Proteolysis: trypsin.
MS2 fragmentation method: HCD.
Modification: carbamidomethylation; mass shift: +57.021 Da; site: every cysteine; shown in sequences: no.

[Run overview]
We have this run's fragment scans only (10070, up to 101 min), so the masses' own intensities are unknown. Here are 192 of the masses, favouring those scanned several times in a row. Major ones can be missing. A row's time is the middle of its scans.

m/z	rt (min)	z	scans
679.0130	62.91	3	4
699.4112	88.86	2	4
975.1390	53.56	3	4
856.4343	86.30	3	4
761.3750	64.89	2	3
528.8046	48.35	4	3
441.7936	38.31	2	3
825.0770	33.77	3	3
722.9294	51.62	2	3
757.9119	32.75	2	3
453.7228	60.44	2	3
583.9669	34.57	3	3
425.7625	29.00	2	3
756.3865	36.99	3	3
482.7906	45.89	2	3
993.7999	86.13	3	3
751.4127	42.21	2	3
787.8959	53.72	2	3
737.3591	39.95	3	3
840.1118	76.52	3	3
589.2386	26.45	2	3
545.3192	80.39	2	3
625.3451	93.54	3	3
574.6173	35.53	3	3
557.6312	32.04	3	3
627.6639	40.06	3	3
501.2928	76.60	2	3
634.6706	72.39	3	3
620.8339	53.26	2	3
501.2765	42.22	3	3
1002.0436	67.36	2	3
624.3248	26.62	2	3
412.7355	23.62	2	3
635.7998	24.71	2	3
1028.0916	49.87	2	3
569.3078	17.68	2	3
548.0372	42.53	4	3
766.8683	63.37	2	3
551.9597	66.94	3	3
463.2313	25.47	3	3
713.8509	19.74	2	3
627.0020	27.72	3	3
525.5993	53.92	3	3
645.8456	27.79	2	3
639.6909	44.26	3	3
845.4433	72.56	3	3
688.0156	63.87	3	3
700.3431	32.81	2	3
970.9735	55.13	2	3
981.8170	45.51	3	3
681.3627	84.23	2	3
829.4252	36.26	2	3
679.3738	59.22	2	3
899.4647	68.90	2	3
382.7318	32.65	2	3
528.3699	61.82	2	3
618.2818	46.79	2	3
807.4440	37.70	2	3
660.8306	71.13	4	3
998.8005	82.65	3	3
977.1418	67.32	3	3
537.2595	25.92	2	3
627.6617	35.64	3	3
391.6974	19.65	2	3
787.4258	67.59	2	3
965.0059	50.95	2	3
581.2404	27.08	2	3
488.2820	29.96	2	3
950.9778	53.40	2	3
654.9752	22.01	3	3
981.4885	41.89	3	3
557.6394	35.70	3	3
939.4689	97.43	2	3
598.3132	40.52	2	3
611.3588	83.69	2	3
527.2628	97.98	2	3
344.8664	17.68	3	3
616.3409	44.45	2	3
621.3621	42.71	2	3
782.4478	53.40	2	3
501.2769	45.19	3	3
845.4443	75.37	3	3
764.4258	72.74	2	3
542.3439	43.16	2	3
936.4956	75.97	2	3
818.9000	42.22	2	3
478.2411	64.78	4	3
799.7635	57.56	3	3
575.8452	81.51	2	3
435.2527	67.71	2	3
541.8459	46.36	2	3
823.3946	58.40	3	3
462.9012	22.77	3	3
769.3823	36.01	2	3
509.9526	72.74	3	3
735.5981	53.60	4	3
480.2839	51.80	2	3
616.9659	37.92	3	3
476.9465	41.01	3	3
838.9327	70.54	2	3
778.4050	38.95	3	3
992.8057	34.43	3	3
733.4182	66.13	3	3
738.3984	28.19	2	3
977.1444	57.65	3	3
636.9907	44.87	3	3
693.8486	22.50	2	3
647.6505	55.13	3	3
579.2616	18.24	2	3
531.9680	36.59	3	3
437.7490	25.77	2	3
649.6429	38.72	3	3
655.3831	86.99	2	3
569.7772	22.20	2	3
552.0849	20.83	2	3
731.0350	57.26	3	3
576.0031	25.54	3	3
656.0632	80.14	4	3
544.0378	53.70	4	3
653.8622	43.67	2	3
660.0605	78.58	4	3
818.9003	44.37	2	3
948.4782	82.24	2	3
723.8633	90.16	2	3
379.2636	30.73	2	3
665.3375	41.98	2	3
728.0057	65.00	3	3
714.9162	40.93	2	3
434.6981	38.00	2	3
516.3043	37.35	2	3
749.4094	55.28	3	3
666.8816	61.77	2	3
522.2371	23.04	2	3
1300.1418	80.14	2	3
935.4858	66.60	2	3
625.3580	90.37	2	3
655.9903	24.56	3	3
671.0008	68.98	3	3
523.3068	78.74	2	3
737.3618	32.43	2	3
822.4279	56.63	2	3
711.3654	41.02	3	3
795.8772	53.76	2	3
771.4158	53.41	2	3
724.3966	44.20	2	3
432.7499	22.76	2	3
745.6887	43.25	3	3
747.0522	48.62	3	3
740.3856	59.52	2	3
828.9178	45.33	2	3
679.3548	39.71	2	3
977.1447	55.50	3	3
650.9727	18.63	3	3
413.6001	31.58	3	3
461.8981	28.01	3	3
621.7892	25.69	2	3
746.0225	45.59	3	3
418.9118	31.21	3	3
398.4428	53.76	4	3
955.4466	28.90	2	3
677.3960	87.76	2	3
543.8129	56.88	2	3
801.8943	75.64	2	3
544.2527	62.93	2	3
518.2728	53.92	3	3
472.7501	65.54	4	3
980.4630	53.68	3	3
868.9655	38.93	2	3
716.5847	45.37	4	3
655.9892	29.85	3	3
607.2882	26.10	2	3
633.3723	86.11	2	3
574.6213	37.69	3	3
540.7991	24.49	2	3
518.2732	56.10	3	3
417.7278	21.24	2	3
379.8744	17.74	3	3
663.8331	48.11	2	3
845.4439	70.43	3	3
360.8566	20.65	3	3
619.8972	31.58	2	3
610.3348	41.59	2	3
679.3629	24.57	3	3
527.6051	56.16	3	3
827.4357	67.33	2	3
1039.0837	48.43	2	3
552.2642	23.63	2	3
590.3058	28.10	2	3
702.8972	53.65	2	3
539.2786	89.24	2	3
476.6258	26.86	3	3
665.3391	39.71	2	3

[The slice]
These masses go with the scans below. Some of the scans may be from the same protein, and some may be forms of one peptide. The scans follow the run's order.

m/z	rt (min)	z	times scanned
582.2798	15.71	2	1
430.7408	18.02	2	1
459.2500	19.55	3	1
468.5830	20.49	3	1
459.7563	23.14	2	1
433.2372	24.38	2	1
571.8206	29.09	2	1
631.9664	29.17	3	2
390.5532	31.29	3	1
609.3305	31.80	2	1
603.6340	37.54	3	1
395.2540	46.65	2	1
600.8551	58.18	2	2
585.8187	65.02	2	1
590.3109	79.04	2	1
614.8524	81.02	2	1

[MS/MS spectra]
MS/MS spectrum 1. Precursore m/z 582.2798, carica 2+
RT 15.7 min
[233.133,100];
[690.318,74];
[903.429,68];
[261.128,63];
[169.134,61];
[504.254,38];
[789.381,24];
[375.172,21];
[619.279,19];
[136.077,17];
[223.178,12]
Shortlist:
#1 M[Oxidation]LNVADNSGAR [0.99]
Peak identities: 233.133 = a2, 261.128 = b2, 375.172 = b3, 504.254 = y5, 619.279 = y6, 690.318 = y7, 789.381 = y8, 903.429 = y9

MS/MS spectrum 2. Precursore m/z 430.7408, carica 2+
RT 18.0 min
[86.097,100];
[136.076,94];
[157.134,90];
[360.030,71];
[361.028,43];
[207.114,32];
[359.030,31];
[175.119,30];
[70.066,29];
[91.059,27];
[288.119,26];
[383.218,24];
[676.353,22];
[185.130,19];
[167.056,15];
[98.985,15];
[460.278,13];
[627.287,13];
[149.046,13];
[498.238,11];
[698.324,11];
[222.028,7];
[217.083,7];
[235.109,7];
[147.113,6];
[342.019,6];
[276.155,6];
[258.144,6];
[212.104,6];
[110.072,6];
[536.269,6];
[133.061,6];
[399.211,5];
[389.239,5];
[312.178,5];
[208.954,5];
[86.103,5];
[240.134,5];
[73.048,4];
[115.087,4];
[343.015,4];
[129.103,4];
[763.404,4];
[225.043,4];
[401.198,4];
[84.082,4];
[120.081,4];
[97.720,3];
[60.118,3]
Shortlist:
#1 ALSEALEK [0.98]
Peak identities: 84.082 = immonium K-NH3, 86.097 = immonium L/I, 129.103 = y1-H2O, 147.113 = y1, 157.134 = a2, 185.130 = b2, 258.144 = y2-H2O, 276.155 = y2, 288.119 = int. SEA, 389.239 = y3, 401.198 = b4, 460.278 = y4, 676.353 = y6

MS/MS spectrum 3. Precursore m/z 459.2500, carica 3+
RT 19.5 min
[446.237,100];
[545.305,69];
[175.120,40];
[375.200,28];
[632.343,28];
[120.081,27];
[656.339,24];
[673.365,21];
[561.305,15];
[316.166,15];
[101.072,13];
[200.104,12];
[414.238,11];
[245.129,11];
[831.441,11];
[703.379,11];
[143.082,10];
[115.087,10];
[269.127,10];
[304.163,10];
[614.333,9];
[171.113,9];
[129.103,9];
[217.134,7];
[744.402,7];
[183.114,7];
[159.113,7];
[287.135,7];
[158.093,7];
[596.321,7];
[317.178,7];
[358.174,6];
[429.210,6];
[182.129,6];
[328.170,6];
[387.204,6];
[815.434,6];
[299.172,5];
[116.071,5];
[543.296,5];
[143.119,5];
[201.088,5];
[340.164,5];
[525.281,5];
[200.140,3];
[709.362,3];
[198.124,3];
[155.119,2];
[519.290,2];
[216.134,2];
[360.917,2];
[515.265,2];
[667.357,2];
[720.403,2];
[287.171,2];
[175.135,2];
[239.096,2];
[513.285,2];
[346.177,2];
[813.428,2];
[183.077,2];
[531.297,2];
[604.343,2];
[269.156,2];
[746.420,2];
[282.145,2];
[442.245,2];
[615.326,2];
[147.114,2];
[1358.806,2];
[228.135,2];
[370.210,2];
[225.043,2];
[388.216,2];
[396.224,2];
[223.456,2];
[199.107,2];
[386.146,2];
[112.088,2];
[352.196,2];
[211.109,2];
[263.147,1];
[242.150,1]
Shortlist:
#1 KSTPFAAQVAAER [0.99]
Peak identities: 101.072 = immonium Q, 112.088 = immonium R-NH3, 115.087 = int. AA-CO, 120.081 = immonium F, 143.082 = int. AA, 143.119 = int. VA-CO, 158.093 = y1-NH3, 171.113 = int. VA, 175.120 = y1, 183.077 = int. AE-H2O, 198.124 = b2-H2O, 199.107 = b2-NH3, 200.104 = int. AQ, 200.140 = int. QV-CO, 201.088 = int. AE, 216.134 = b2, 217.134 = int. PF-CO, 228.135 = int. QV, 242.150 = int. VAA, 245.129 = int. PF, 287.135 = y2-NH3, 299.172 = b3-H2O, 304.163 = y2, 316.166 = int. PFA, 346.177 = int. TPF, 352.196 = b7^2+, 358.174 = y3-NH3, 370.210 = int. AAQV, 375.200 = y3, 387.204 = int. PFAA, 396.224 = b4-H2O, 414.238 = b4, 429.210 = y4-NH3, 446.237 = y4, 515.265 = int. PFAAQ, 543.296 = b5-H2O, 545.305 = y5, 561.305 = b5, 604.343 = a6, 614.333 = b6-H2O, 632.343 = b6, 656.339 = y6-NH3, 673.365 = y6, 703.379 = b7, 744.402 = y7, 813.428 = b8-H2O, 815.434 = y8, 831.441 = b8

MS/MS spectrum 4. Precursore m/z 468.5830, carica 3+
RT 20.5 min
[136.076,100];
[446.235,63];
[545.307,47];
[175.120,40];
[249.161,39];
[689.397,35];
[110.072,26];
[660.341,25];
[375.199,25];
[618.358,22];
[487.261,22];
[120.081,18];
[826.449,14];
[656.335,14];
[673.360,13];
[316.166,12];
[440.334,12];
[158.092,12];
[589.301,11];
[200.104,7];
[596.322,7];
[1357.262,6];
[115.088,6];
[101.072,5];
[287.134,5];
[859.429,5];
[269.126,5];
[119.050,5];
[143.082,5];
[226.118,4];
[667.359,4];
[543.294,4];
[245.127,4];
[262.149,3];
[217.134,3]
Relative to scan 3, this peptide measures about 28.00 Da heavier. The peaks in common include that scan's y1, y3, y4, y5 and y6. Moved by the same mass: that scan's b5 to 589.301, b6 to 660.341, b8 to 859.429.
Shortlist:
#1 [Formyl]-KSTPFAAQVAAER [0.70]
#2 KS[Formyl]TPFAAQVAAER [0.15]
Peak identities for the leading candidate: 101.072 = immonium Q, 115.088 = int. AA-CO, 120.081 = immonium F, 143.082 = int. AA, 158.092 = y1-NH3, 175.120 = y1, 200.104 = int. AQ, 217.134 = int. PF-CO, 226.118 = b2-H2O, 245.127 = int. PF, 287.134 = y2-NH3, 316.166 = int. PFA, 375.199 = y3, 446.235 = y4, 545.307 = y5, 589.301 = b5, 656.335 = y6-NH3, 660.341 = b6, 673.360 = y6, 859.429 = b8

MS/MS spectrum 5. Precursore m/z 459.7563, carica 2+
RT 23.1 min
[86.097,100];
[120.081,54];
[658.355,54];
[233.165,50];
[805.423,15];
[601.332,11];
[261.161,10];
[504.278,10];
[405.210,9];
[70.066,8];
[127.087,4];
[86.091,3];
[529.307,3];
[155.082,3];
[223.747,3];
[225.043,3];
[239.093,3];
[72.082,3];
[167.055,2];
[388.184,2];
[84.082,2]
Shortlist:
#1 IFGPVTRE [0.99]
Peak identities: 70.066 = immonium P, 72.082 = immonium V, 86.097 = immonium L/I, 120.081 = immonium F, 127.087 = int. GP-CO, 155.082 = int. GP, 233.165 = a2, 261.161 = b2, 388.184 = y3-NH3, 405.210 = y3, 504.278 = y4, 601.332 = y5, 658.355 = y6, 805.423 = y7

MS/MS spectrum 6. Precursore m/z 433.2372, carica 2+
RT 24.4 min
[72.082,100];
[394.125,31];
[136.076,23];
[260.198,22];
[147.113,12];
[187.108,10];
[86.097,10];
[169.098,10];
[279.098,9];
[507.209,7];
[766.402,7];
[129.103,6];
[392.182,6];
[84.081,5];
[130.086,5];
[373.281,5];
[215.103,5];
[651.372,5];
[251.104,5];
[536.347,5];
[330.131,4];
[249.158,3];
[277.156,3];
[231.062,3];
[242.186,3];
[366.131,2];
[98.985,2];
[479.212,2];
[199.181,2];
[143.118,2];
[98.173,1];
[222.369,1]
Shortlist:
#1 VDDYIIK [0.99]
Peak identities: 72.082 = immonium V, 84.081 = immonium K-NH3, 86.097 = immonium L/I, 129.103 = y1-H2O, 130.086 = y1-NH3, 136.076 = immonium Y, 147.113 = y1, 187.108 = a2, 215.103 = b2, 231.062 = int. DD, 242.186 = y2-H2O, 251.104 = int. DY-CO, 260.198 = y2, 277.156 = int. YI, 279.098 = int. DY, 330.131 = b3, 373.281 = y3, 392.182 = int. DYI, 394.125 = int. DDY, 507.209 = int. DDYI, 536.347 = y4, 651.372 = y5, 766.402 = y6

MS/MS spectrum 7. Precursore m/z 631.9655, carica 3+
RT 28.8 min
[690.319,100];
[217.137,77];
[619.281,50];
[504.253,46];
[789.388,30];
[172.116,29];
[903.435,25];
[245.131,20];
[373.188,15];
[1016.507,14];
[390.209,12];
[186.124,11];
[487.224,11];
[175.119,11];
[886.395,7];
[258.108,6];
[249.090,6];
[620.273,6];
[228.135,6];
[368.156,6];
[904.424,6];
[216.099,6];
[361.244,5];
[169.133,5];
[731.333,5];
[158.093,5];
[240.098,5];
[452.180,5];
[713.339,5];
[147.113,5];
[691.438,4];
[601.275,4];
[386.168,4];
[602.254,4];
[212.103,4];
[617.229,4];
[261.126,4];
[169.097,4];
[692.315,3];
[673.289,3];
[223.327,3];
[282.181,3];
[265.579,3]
Relative to scan 1, this peptide measures about 730.33 Da heavier. Shared peaks include scan 1's y5, y6, y7, y8 and y9.
Shortlist:
#1 MIQEQTM[Oxidation]LNVADNSGAR [0.99]
Peak identities: 158.093 = y1-NH3, 175.119 = y1, 216.099 = int. SGA, 217.137 = a2, 228.135 = int. LN, 240.098 = int. QE-H2O, 245.131 = b2, 249.090 = int. TM[Oxidation], 258.108 = int. QE, 261.126 = int. M[Oxidation]L, 368.156 = int. QEQ-H2O, 373.188 = b3, 386.168 = int. QEQ, 390.209 = y4, 487.224 = y5-NH3, 504.253 = y5, 601.275 = y6-H2O, 602.254 = y6-NH3, 619.281 = y6, 673.289 = y7-NH3, 690.319 = y7, 713.339 = b6-H2O, 731.333 = b6, 789.388 = y8, 886.395 = y9-NH3, 903.435 = y9, 1016.507 = y10

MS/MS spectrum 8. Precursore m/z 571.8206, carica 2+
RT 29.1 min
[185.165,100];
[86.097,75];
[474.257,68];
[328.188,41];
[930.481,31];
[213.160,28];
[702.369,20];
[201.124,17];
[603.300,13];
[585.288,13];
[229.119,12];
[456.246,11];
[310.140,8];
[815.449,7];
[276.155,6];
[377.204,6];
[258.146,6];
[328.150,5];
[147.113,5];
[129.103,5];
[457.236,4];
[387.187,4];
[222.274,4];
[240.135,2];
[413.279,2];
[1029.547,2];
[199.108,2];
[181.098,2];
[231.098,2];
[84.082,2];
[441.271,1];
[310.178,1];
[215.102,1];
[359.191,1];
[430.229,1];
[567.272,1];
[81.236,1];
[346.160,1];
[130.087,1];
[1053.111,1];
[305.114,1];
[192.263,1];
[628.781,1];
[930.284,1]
Shortlist:
#1 LVDIVEPTEK [0.99]
Peak identities: 84.082 = immonium K-NH3, 86.097 = immonium L/I, 129.103 = y1-H2O, 130.087 = y1-NH3, 147.113 = y1, 181.098 = int. PT-H2O, 185.165 = a2, 199.108 = int. PT, 201.124 = int. DI-CO, 213.160 = b2, 215.102 = int. VD, 229.119 = int. DI, 231.098 = int. TE, 258.146 = y2-H2O, 276.155 = y2, 310.140 = int. EPT-H2O, 310.178 = b3-H2O, 328.150 = int. EPT, 328.188 = b3, 359.191 = y3-H2O, 377.204 = y3, 413.279 = a4, 441.271 = b4, 456.246 = y4-H2O, 474.257 = y4, 585.288 = y5-H2O, 603.300 = y5, 702.369 = y6, 815.449 = y7, 930.481 = y8, 1029.547 = y9

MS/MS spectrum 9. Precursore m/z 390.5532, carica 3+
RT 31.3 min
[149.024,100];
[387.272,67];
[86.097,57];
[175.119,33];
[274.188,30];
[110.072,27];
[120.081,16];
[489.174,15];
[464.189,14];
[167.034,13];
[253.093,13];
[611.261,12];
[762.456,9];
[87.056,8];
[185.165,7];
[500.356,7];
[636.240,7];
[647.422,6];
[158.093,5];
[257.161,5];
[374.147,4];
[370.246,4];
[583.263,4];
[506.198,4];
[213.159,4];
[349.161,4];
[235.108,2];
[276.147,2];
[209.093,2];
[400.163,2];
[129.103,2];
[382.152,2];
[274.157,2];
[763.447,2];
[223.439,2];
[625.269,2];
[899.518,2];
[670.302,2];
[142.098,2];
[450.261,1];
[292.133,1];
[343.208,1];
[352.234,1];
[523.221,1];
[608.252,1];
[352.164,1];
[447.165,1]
Shortlist:
#1 NGVHDFILVR [0.99]
Peak identities: 86.097 = immonium L/I, 87.056 = a1, 110.072 = immonium H, 120.081 = immonium F, 158.093 = y1-NH3, 175.119 = y1, 185.165 = int. LV-CO, 213.159 = int. LV, 253.093 = int. HD, 257.161 = y2-NH3, 274.188 = y2, 352.164 = int. VHD, 370.246 = y3-NH3, 387.272 = y3, 400.163 = int. HDF, 450.261 = y7^2+, 500.356 = y4, 506.198 = b5-NH3, 523.221 = b5, 647.422 = y5, 670.302 = b6, 762.456 = y6, 899.518 = y7

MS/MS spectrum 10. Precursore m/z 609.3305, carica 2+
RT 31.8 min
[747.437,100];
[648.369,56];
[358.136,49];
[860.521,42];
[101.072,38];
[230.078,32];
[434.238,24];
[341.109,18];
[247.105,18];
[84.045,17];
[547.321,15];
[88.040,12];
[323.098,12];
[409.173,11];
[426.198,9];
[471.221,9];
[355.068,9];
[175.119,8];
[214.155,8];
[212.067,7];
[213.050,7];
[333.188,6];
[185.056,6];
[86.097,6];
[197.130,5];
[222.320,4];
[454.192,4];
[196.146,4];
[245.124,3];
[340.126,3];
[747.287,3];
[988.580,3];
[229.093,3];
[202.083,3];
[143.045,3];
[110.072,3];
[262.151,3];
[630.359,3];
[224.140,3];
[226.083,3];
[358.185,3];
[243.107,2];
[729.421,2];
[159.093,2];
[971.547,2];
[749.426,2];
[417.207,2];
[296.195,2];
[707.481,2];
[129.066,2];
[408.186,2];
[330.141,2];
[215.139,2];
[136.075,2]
Shortlist:
#1 NN[Deamidated]QLVTLTASR [0.55]
#2 N[Deamidated]NQLVTLTASR [0.40]
Peak identities for the leading candidate: 84.045 = immonium Q-NH3, 86.097 = immonium L/I, 101.072 = immonium Q, 175.119 = y1, 197.130 = int. TL-H2O, 202.083 = a2, 212.067 = b2-H2O, 213.050 = b2-NH3, 215.139 = int. TL, 230.078 = b2, 245.124 = y2-NH3, 262.151 = y2, 330.141 = a3, 333.188 = y3, 340.126 = b3-H2O, 341.109 = b3-NH3, 358.136 = b3, 417.207 = y4-NH3, 434.238 = y4, 454.192 = b4-NH3, 471.221 = b4, 547.321 = y5, 630.359 = y6-H2O, 648.369 = y6, 729.421 = y7-H2O, 747.437 = y7, 860.521 = y8, 971.547 = y9-NH3, 988.580 = y9

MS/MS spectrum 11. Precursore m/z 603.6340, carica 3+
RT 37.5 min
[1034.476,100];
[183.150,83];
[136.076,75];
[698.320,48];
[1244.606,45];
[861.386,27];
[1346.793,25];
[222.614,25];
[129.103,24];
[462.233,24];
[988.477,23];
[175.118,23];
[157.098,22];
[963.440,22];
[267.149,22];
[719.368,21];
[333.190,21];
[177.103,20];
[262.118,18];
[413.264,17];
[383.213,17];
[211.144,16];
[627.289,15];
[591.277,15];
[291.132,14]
Shortlist:
#1 VGFFNPIAS[Formyl]EKEEGTR [0.90]
Peak identities: 129.103 = a2, 157.098 = b2, 175.118 = y1, 183.150 = int. PI-CO, 211.144 = int. PI, 222.614 = y4-H2O^2+, 262.118 = int. FN, 333.190 = y3, 462.233 = y4, 591.277 = y5, 719.368 = y6, 963.440 = y8, 1034.476 = y9, 1244.606 = y11

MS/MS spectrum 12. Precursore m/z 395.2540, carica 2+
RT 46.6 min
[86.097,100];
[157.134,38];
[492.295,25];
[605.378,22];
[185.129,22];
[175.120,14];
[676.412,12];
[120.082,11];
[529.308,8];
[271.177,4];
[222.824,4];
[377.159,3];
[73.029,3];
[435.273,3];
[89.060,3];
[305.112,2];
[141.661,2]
Shortlist:
#1 LALGFLR [0.99]
Peak identities: 86.097 = immonium L/I, 120.082 = immonium F, 157.134 = a2, 175.120 = y1, 185.129 = b2, 271.177 = y2-NH3, 435.273 = y3, 492.295 = y4, 605.378 = y5, 676.412 = y6

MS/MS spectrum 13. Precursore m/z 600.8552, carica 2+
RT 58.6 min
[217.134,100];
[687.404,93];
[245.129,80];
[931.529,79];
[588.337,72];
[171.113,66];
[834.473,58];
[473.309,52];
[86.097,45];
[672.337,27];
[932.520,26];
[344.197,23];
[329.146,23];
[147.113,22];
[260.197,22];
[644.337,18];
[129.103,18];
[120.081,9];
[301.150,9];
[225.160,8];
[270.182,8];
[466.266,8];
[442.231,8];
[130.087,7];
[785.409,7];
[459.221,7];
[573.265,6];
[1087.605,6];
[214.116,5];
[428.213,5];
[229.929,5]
Shortlist:
#1 IGVPFVDGGVIK [0.99]
Peak identities: 86.097 = immonium L/I, 120.081 = immonium F, 129.103 = y1-H2O, 130.087 = y1-NH3, 147.113 = y1, 171.113 = b2, 217.134 = int. PF-CO, 245.129 = int. PF, 260.197 = y2, 270.182 = b3, 329.146 = int. VDGG, 344.197 = int. VPF, 459.221 = int. PFVD, 466.266 = y9^2+, 473.309 = y5, 573.265 = int. PFVDGG, 588.337 = y6, 687.404 = y7, 834.473 = y8, 931.529 = y9

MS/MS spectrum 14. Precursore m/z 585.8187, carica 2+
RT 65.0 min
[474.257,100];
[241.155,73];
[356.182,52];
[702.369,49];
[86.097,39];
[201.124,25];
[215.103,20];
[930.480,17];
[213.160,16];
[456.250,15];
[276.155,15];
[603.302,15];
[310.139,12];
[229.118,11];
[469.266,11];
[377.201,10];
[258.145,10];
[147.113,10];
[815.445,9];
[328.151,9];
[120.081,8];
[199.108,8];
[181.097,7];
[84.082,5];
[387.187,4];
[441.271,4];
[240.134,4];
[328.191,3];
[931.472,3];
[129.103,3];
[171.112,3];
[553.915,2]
Relative to scan 8, the neutral mass is about 28.00 Da heavier. Shared peaks include that scan's y1, y2, y3, y4, y5, y6, y7 and y8. Shifted by that mass: that scan's b2 to 241.155, b3 to 356.182, b4 to 469.266.
Shortlist:
#1 [Formyl]-LVDIVEPTEK [0.90]
Peak identities: 84.082 = immonium K-NH3, 86.097 = immonium L/I, 129.103 = y1-H2O, 147.113 = y1, 171.112 = int. PT-CO, 181.097 = int. PT-H2O, 199.108 = int. PT, 201.124 = int. DI-CO, 213.160 = a2, 215.103 = int. VD, 229.118 = int. DI, 241.155 = b2, 258.145 = y2-H2O, 276.155 = y2, 310.139 = int. EPT-H2O, 328.151 = int. EPT, 328.191 = a3, 356.182 = b3, 377.201 = y3, 441.271 = a4, 456.250 = y4-H2O, 469.266 = b4, 474.257 = y4, 603.302 = y5, 702.369 = y6, 815.445 = y7, 930.480 = y8

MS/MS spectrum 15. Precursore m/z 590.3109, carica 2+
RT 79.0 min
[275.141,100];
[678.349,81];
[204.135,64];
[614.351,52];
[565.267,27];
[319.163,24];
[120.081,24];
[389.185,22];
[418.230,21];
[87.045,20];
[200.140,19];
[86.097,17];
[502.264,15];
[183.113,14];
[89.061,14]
Shortlist:
#1 [Formyl]-FVNILM[Oxidation]VDGK [0.90]
Peak identities: 86.097 = immonium L/I, 120.081 = immonium F, 204.135 = y2, 275.141 = b2, 319.163 = y3, 389.185 = b3, 418.230 = y4, 502.264 = b4, 565.267 = y5, 614.351 = y6-CH4SO, 678.349 = y6

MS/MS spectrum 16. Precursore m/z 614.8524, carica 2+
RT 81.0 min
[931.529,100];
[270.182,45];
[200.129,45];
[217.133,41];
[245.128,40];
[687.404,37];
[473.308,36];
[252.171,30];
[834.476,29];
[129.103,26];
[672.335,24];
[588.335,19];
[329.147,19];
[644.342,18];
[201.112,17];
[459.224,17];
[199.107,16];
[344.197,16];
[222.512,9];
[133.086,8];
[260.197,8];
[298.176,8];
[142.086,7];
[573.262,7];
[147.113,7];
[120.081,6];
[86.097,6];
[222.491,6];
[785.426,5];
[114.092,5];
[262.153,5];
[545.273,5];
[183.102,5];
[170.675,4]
Relative to scan 13, this peptide measures about 27.99 Da heavier. Recurring here: that scan's y1, y2, y5, y6, y7, y8 and y9. Shifted by that mass: scan 13's b2 to 199.107, b3 to 298.176.
Shortlist:
#1 [Formyl]-IGVPFVDGGVIK [0.80]
Peak identities: 86.097 = immonium L/I, 114.092 = a1, 120.081 = immonium F, 129.103 = y1-H2O, 142.086 = b1, 147.113 = y1, 199.107 = b2, 217.133 = int. PF-CO, 245.128 = int. PF, 260.197 = y2, 270.182 = a3, 298.176 = b3, 329.147 = int. VDGG, 344.197 = int. VPF, 459.224 = int. PFVD, 473.308 = y5, 588.335 = y6, 687.404 = y7, 834.476 = y8, 931.529 = y9

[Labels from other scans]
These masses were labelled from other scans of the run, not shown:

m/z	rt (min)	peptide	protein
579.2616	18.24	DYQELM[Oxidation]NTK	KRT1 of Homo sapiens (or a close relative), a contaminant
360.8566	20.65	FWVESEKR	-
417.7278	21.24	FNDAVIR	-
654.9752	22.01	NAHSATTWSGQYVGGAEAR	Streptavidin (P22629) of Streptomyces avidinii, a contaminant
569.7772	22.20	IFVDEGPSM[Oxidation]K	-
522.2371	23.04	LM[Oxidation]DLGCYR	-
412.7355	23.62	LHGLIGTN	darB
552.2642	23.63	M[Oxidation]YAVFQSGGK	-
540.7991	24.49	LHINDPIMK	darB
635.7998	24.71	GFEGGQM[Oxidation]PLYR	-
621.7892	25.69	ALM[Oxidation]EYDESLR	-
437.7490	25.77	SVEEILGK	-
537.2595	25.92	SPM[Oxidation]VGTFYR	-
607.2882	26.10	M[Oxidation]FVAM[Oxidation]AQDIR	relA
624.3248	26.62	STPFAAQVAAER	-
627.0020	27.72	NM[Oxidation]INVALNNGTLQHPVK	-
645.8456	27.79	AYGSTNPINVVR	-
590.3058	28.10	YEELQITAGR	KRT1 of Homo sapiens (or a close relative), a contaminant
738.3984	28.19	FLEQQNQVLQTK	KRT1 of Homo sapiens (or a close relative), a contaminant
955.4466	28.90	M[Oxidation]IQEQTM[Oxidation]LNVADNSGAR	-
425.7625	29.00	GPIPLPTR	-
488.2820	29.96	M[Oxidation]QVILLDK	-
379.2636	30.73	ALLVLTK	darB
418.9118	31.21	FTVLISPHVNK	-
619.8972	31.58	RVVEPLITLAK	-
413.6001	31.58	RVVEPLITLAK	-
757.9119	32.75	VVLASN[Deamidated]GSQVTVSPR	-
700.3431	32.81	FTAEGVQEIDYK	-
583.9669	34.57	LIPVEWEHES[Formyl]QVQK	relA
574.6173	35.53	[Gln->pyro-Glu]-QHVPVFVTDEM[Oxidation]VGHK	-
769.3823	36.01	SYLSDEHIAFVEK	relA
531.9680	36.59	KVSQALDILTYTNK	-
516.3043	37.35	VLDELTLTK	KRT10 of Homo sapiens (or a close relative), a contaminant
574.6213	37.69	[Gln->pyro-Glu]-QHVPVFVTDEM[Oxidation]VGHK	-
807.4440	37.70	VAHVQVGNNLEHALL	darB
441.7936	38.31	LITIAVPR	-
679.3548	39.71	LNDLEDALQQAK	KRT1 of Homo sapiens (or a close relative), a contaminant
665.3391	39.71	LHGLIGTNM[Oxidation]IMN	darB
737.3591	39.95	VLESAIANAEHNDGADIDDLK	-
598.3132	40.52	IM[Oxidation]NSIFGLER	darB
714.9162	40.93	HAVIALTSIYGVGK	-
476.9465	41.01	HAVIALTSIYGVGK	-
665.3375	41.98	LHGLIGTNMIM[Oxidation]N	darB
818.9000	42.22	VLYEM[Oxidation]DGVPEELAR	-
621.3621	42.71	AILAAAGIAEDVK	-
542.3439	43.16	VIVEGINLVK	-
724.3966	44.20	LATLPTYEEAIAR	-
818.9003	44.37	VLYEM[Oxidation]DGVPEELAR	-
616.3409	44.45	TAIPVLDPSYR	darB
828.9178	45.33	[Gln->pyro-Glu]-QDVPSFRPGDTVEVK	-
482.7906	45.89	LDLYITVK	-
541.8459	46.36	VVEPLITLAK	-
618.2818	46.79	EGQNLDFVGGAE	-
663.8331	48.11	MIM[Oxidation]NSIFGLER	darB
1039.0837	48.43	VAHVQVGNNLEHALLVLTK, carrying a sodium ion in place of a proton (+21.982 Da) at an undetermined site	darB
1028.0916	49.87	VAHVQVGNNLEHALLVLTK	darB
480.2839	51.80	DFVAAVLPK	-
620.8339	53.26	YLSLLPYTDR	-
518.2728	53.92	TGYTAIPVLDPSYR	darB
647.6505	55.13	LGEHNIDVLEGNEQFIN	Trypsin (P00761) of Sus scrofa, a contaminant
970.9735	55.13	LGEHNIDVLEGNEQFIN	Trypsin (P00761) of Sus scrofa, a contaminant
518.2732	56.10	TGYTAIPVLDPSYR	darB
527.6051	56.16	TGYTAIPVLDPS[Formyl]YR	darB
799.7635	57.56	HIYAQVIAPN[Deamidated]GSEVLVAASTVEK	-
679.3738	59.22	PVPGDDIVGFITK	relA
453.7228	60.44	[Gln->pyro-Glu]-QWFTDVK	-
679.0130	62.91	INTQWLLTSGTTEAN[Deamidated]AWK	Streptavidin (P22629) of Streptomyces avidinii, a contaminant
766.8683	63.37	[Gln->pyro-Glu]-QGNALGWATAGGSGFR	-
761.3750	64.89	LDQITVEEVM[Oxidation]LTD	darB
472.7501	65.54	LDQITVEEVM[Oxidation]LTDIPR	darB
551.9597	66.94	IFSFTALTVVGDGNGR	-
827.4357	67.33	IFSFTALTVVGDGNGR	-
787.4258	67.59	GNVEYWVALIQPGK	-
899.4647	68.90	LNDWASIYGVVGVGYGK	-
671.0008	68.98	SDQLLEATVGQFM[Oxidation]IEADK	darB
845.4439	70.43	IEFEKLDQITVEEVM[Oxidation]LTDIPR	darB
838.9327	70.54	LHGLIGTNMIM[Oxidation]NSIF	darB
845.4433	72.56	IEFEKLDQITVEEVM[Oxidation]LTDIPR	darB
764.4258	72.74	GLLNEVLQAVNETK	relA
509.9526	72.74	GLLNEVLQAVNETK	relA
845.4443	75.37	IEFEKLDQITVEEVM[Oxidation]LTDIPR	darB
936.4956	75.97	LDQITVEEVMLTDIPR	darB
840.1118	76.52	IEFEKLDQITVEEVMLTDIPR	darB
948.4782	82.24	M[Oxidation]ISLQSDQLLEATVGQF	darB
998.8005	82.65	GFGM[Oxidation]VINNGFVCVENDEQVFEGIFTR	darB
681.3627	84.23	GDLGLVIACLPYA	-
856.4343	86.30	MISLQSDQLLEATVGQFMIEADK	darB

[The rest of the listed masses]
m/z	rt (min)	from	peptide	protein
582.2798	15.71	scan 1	M[Oxidation]LNVADNSGAR	-
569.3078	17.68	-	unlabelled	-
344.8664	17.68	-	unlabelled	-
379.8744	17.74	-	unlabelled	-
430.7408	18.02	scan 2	ALSEALEK	-
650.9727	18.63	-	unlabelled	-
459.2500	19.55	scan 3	KSTPFAAQVAAER	-
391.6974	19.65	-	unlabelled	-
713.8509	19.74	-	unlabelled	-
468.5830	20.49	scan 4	[Formyl]-KSTPFAAQVAAER (site uncertain)	-
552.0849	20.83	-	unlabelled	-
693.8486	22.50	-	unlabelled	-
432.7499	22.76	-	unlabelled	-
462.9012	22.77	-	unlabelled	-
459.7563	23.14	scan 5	IFGPVTRE	-
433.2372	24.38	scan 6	VDDYIIK	-
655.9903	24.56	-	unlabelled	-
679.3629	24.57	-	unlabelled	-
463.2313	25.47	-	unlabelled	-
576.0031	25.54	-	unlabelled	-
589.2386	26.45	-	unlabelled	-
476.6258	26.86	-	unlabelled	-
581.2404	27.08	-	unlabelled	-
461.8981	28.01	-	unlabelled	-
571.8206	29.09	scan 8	LVDIVEPTEK	-
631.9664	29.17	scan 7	MIQEQTM[Oxidation]LNVADNSGAR	-
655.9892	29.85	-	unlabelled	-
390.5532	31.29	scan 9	NGVHDFILVR	-
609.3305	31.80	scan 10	NN[Deamidated]QLVTLTASR (site uncertain)	-
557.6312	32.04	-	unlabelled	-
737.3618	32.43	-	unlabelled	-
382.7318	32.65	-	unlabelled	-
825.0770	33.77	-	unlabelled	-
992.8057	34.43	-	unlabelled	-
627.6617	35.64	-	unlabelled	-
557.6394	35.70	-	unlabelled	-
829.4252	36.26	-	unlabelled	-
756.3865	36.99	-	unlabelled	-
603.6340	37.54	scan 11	VGFFNPIAS[Formyl]EKEEGTR	-
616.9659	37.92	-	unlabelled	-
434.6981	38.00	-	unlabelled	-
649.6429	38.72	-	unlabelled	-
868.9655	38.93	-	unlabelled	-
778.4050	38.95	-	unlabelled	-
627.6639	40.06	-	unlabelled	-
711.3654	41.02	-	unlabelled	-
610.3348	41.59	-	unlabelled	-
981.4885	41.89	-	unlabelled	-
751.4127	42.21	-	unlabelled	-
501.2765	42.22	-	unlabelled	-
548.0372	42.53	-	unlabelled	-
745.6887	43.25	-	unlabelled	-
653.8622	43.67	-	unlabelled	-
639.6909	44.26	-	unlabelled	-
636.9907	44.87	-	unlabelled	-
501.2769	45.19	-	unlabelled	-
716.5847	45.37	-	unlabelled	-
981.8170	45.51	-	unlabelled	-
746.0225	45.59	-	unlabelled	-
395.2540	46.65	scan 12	LALGFLR	-
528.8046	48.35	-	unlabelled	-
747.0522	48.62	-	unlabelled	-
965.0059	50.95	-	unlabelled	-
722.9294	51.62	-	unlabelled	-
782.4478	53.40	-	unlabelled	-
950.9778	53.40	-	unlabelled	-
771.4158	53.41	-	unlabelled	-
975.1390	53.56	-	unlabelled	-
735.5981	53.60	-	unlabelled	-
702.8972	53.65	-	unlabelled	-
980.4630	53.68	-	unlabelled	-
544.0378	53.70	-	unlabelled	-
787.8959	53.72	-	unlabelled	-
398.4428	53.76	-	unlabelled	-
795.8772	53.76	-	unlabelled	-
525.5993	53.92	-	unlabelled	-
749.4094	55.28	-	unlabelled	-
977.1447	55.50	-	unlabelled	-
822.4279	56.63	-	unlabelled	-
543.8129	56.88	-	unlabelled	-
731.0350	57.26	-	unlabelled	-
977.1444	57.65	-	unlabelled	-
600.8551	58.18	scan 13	IGVPFVDGGVIK	-
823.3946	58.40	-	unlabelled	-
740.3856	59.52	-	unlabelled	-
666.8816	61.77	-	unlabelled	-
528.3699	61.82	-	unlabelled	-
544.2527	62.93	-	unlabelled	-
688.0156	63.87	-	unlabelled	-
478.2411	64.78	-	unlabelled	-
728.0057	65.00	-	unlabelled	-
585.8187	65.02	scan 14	[Formyl]-LVDIVEPTEK	-
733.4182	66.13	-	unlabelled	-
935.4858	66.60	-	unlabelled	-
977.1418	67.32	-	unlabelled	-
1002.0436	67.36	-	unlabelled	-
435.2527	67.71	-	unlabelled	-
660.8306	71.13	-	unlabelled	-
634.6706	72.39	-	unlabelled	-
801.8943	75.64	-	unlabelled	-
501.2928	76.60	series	probably an ethoxylated polymer, one of a series 44.026 Da apart in neutral mass	-
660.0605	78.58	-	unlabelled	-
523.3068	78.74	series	probably an ethoxylated polymer, one of a series 44.026 Da apart in neutral mass	-
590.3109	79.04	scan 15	[Formyl]-FVNILM[Oxidation]VDGK	-
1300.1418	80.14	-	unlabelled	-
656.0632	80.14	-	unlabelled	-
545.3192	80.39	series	probably an ethoxylated polymer, one of a series 44.026 Da apart in neutral mass	-
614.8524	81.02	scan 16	[Formyl]-IGVPFVDGGVIK (uncertain)	-
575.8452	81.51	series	probably an ethoxylated polymer, one of a series 44.026 Da apart in neutral mass	-
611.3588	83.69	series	probably an ethoxylated polymer, one of a series 44.026 Da apart in neutral mass	-
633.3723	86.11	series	probably an ethoxylated polymer, one of a series 44.026 Da apart in neutral mass	-
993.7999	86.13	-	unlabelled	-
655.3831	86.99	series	probably an ethoxylated polymer, one of a series 44.026 Da apart in neutral mass	-
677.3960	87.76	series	probably an ethoxylated polymer, one of a series 44.026 Da apart in neutral mass	-
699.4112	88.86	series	probably an ethoxylated polymer, one of a series 44.026 Da apart in neutral mass	-
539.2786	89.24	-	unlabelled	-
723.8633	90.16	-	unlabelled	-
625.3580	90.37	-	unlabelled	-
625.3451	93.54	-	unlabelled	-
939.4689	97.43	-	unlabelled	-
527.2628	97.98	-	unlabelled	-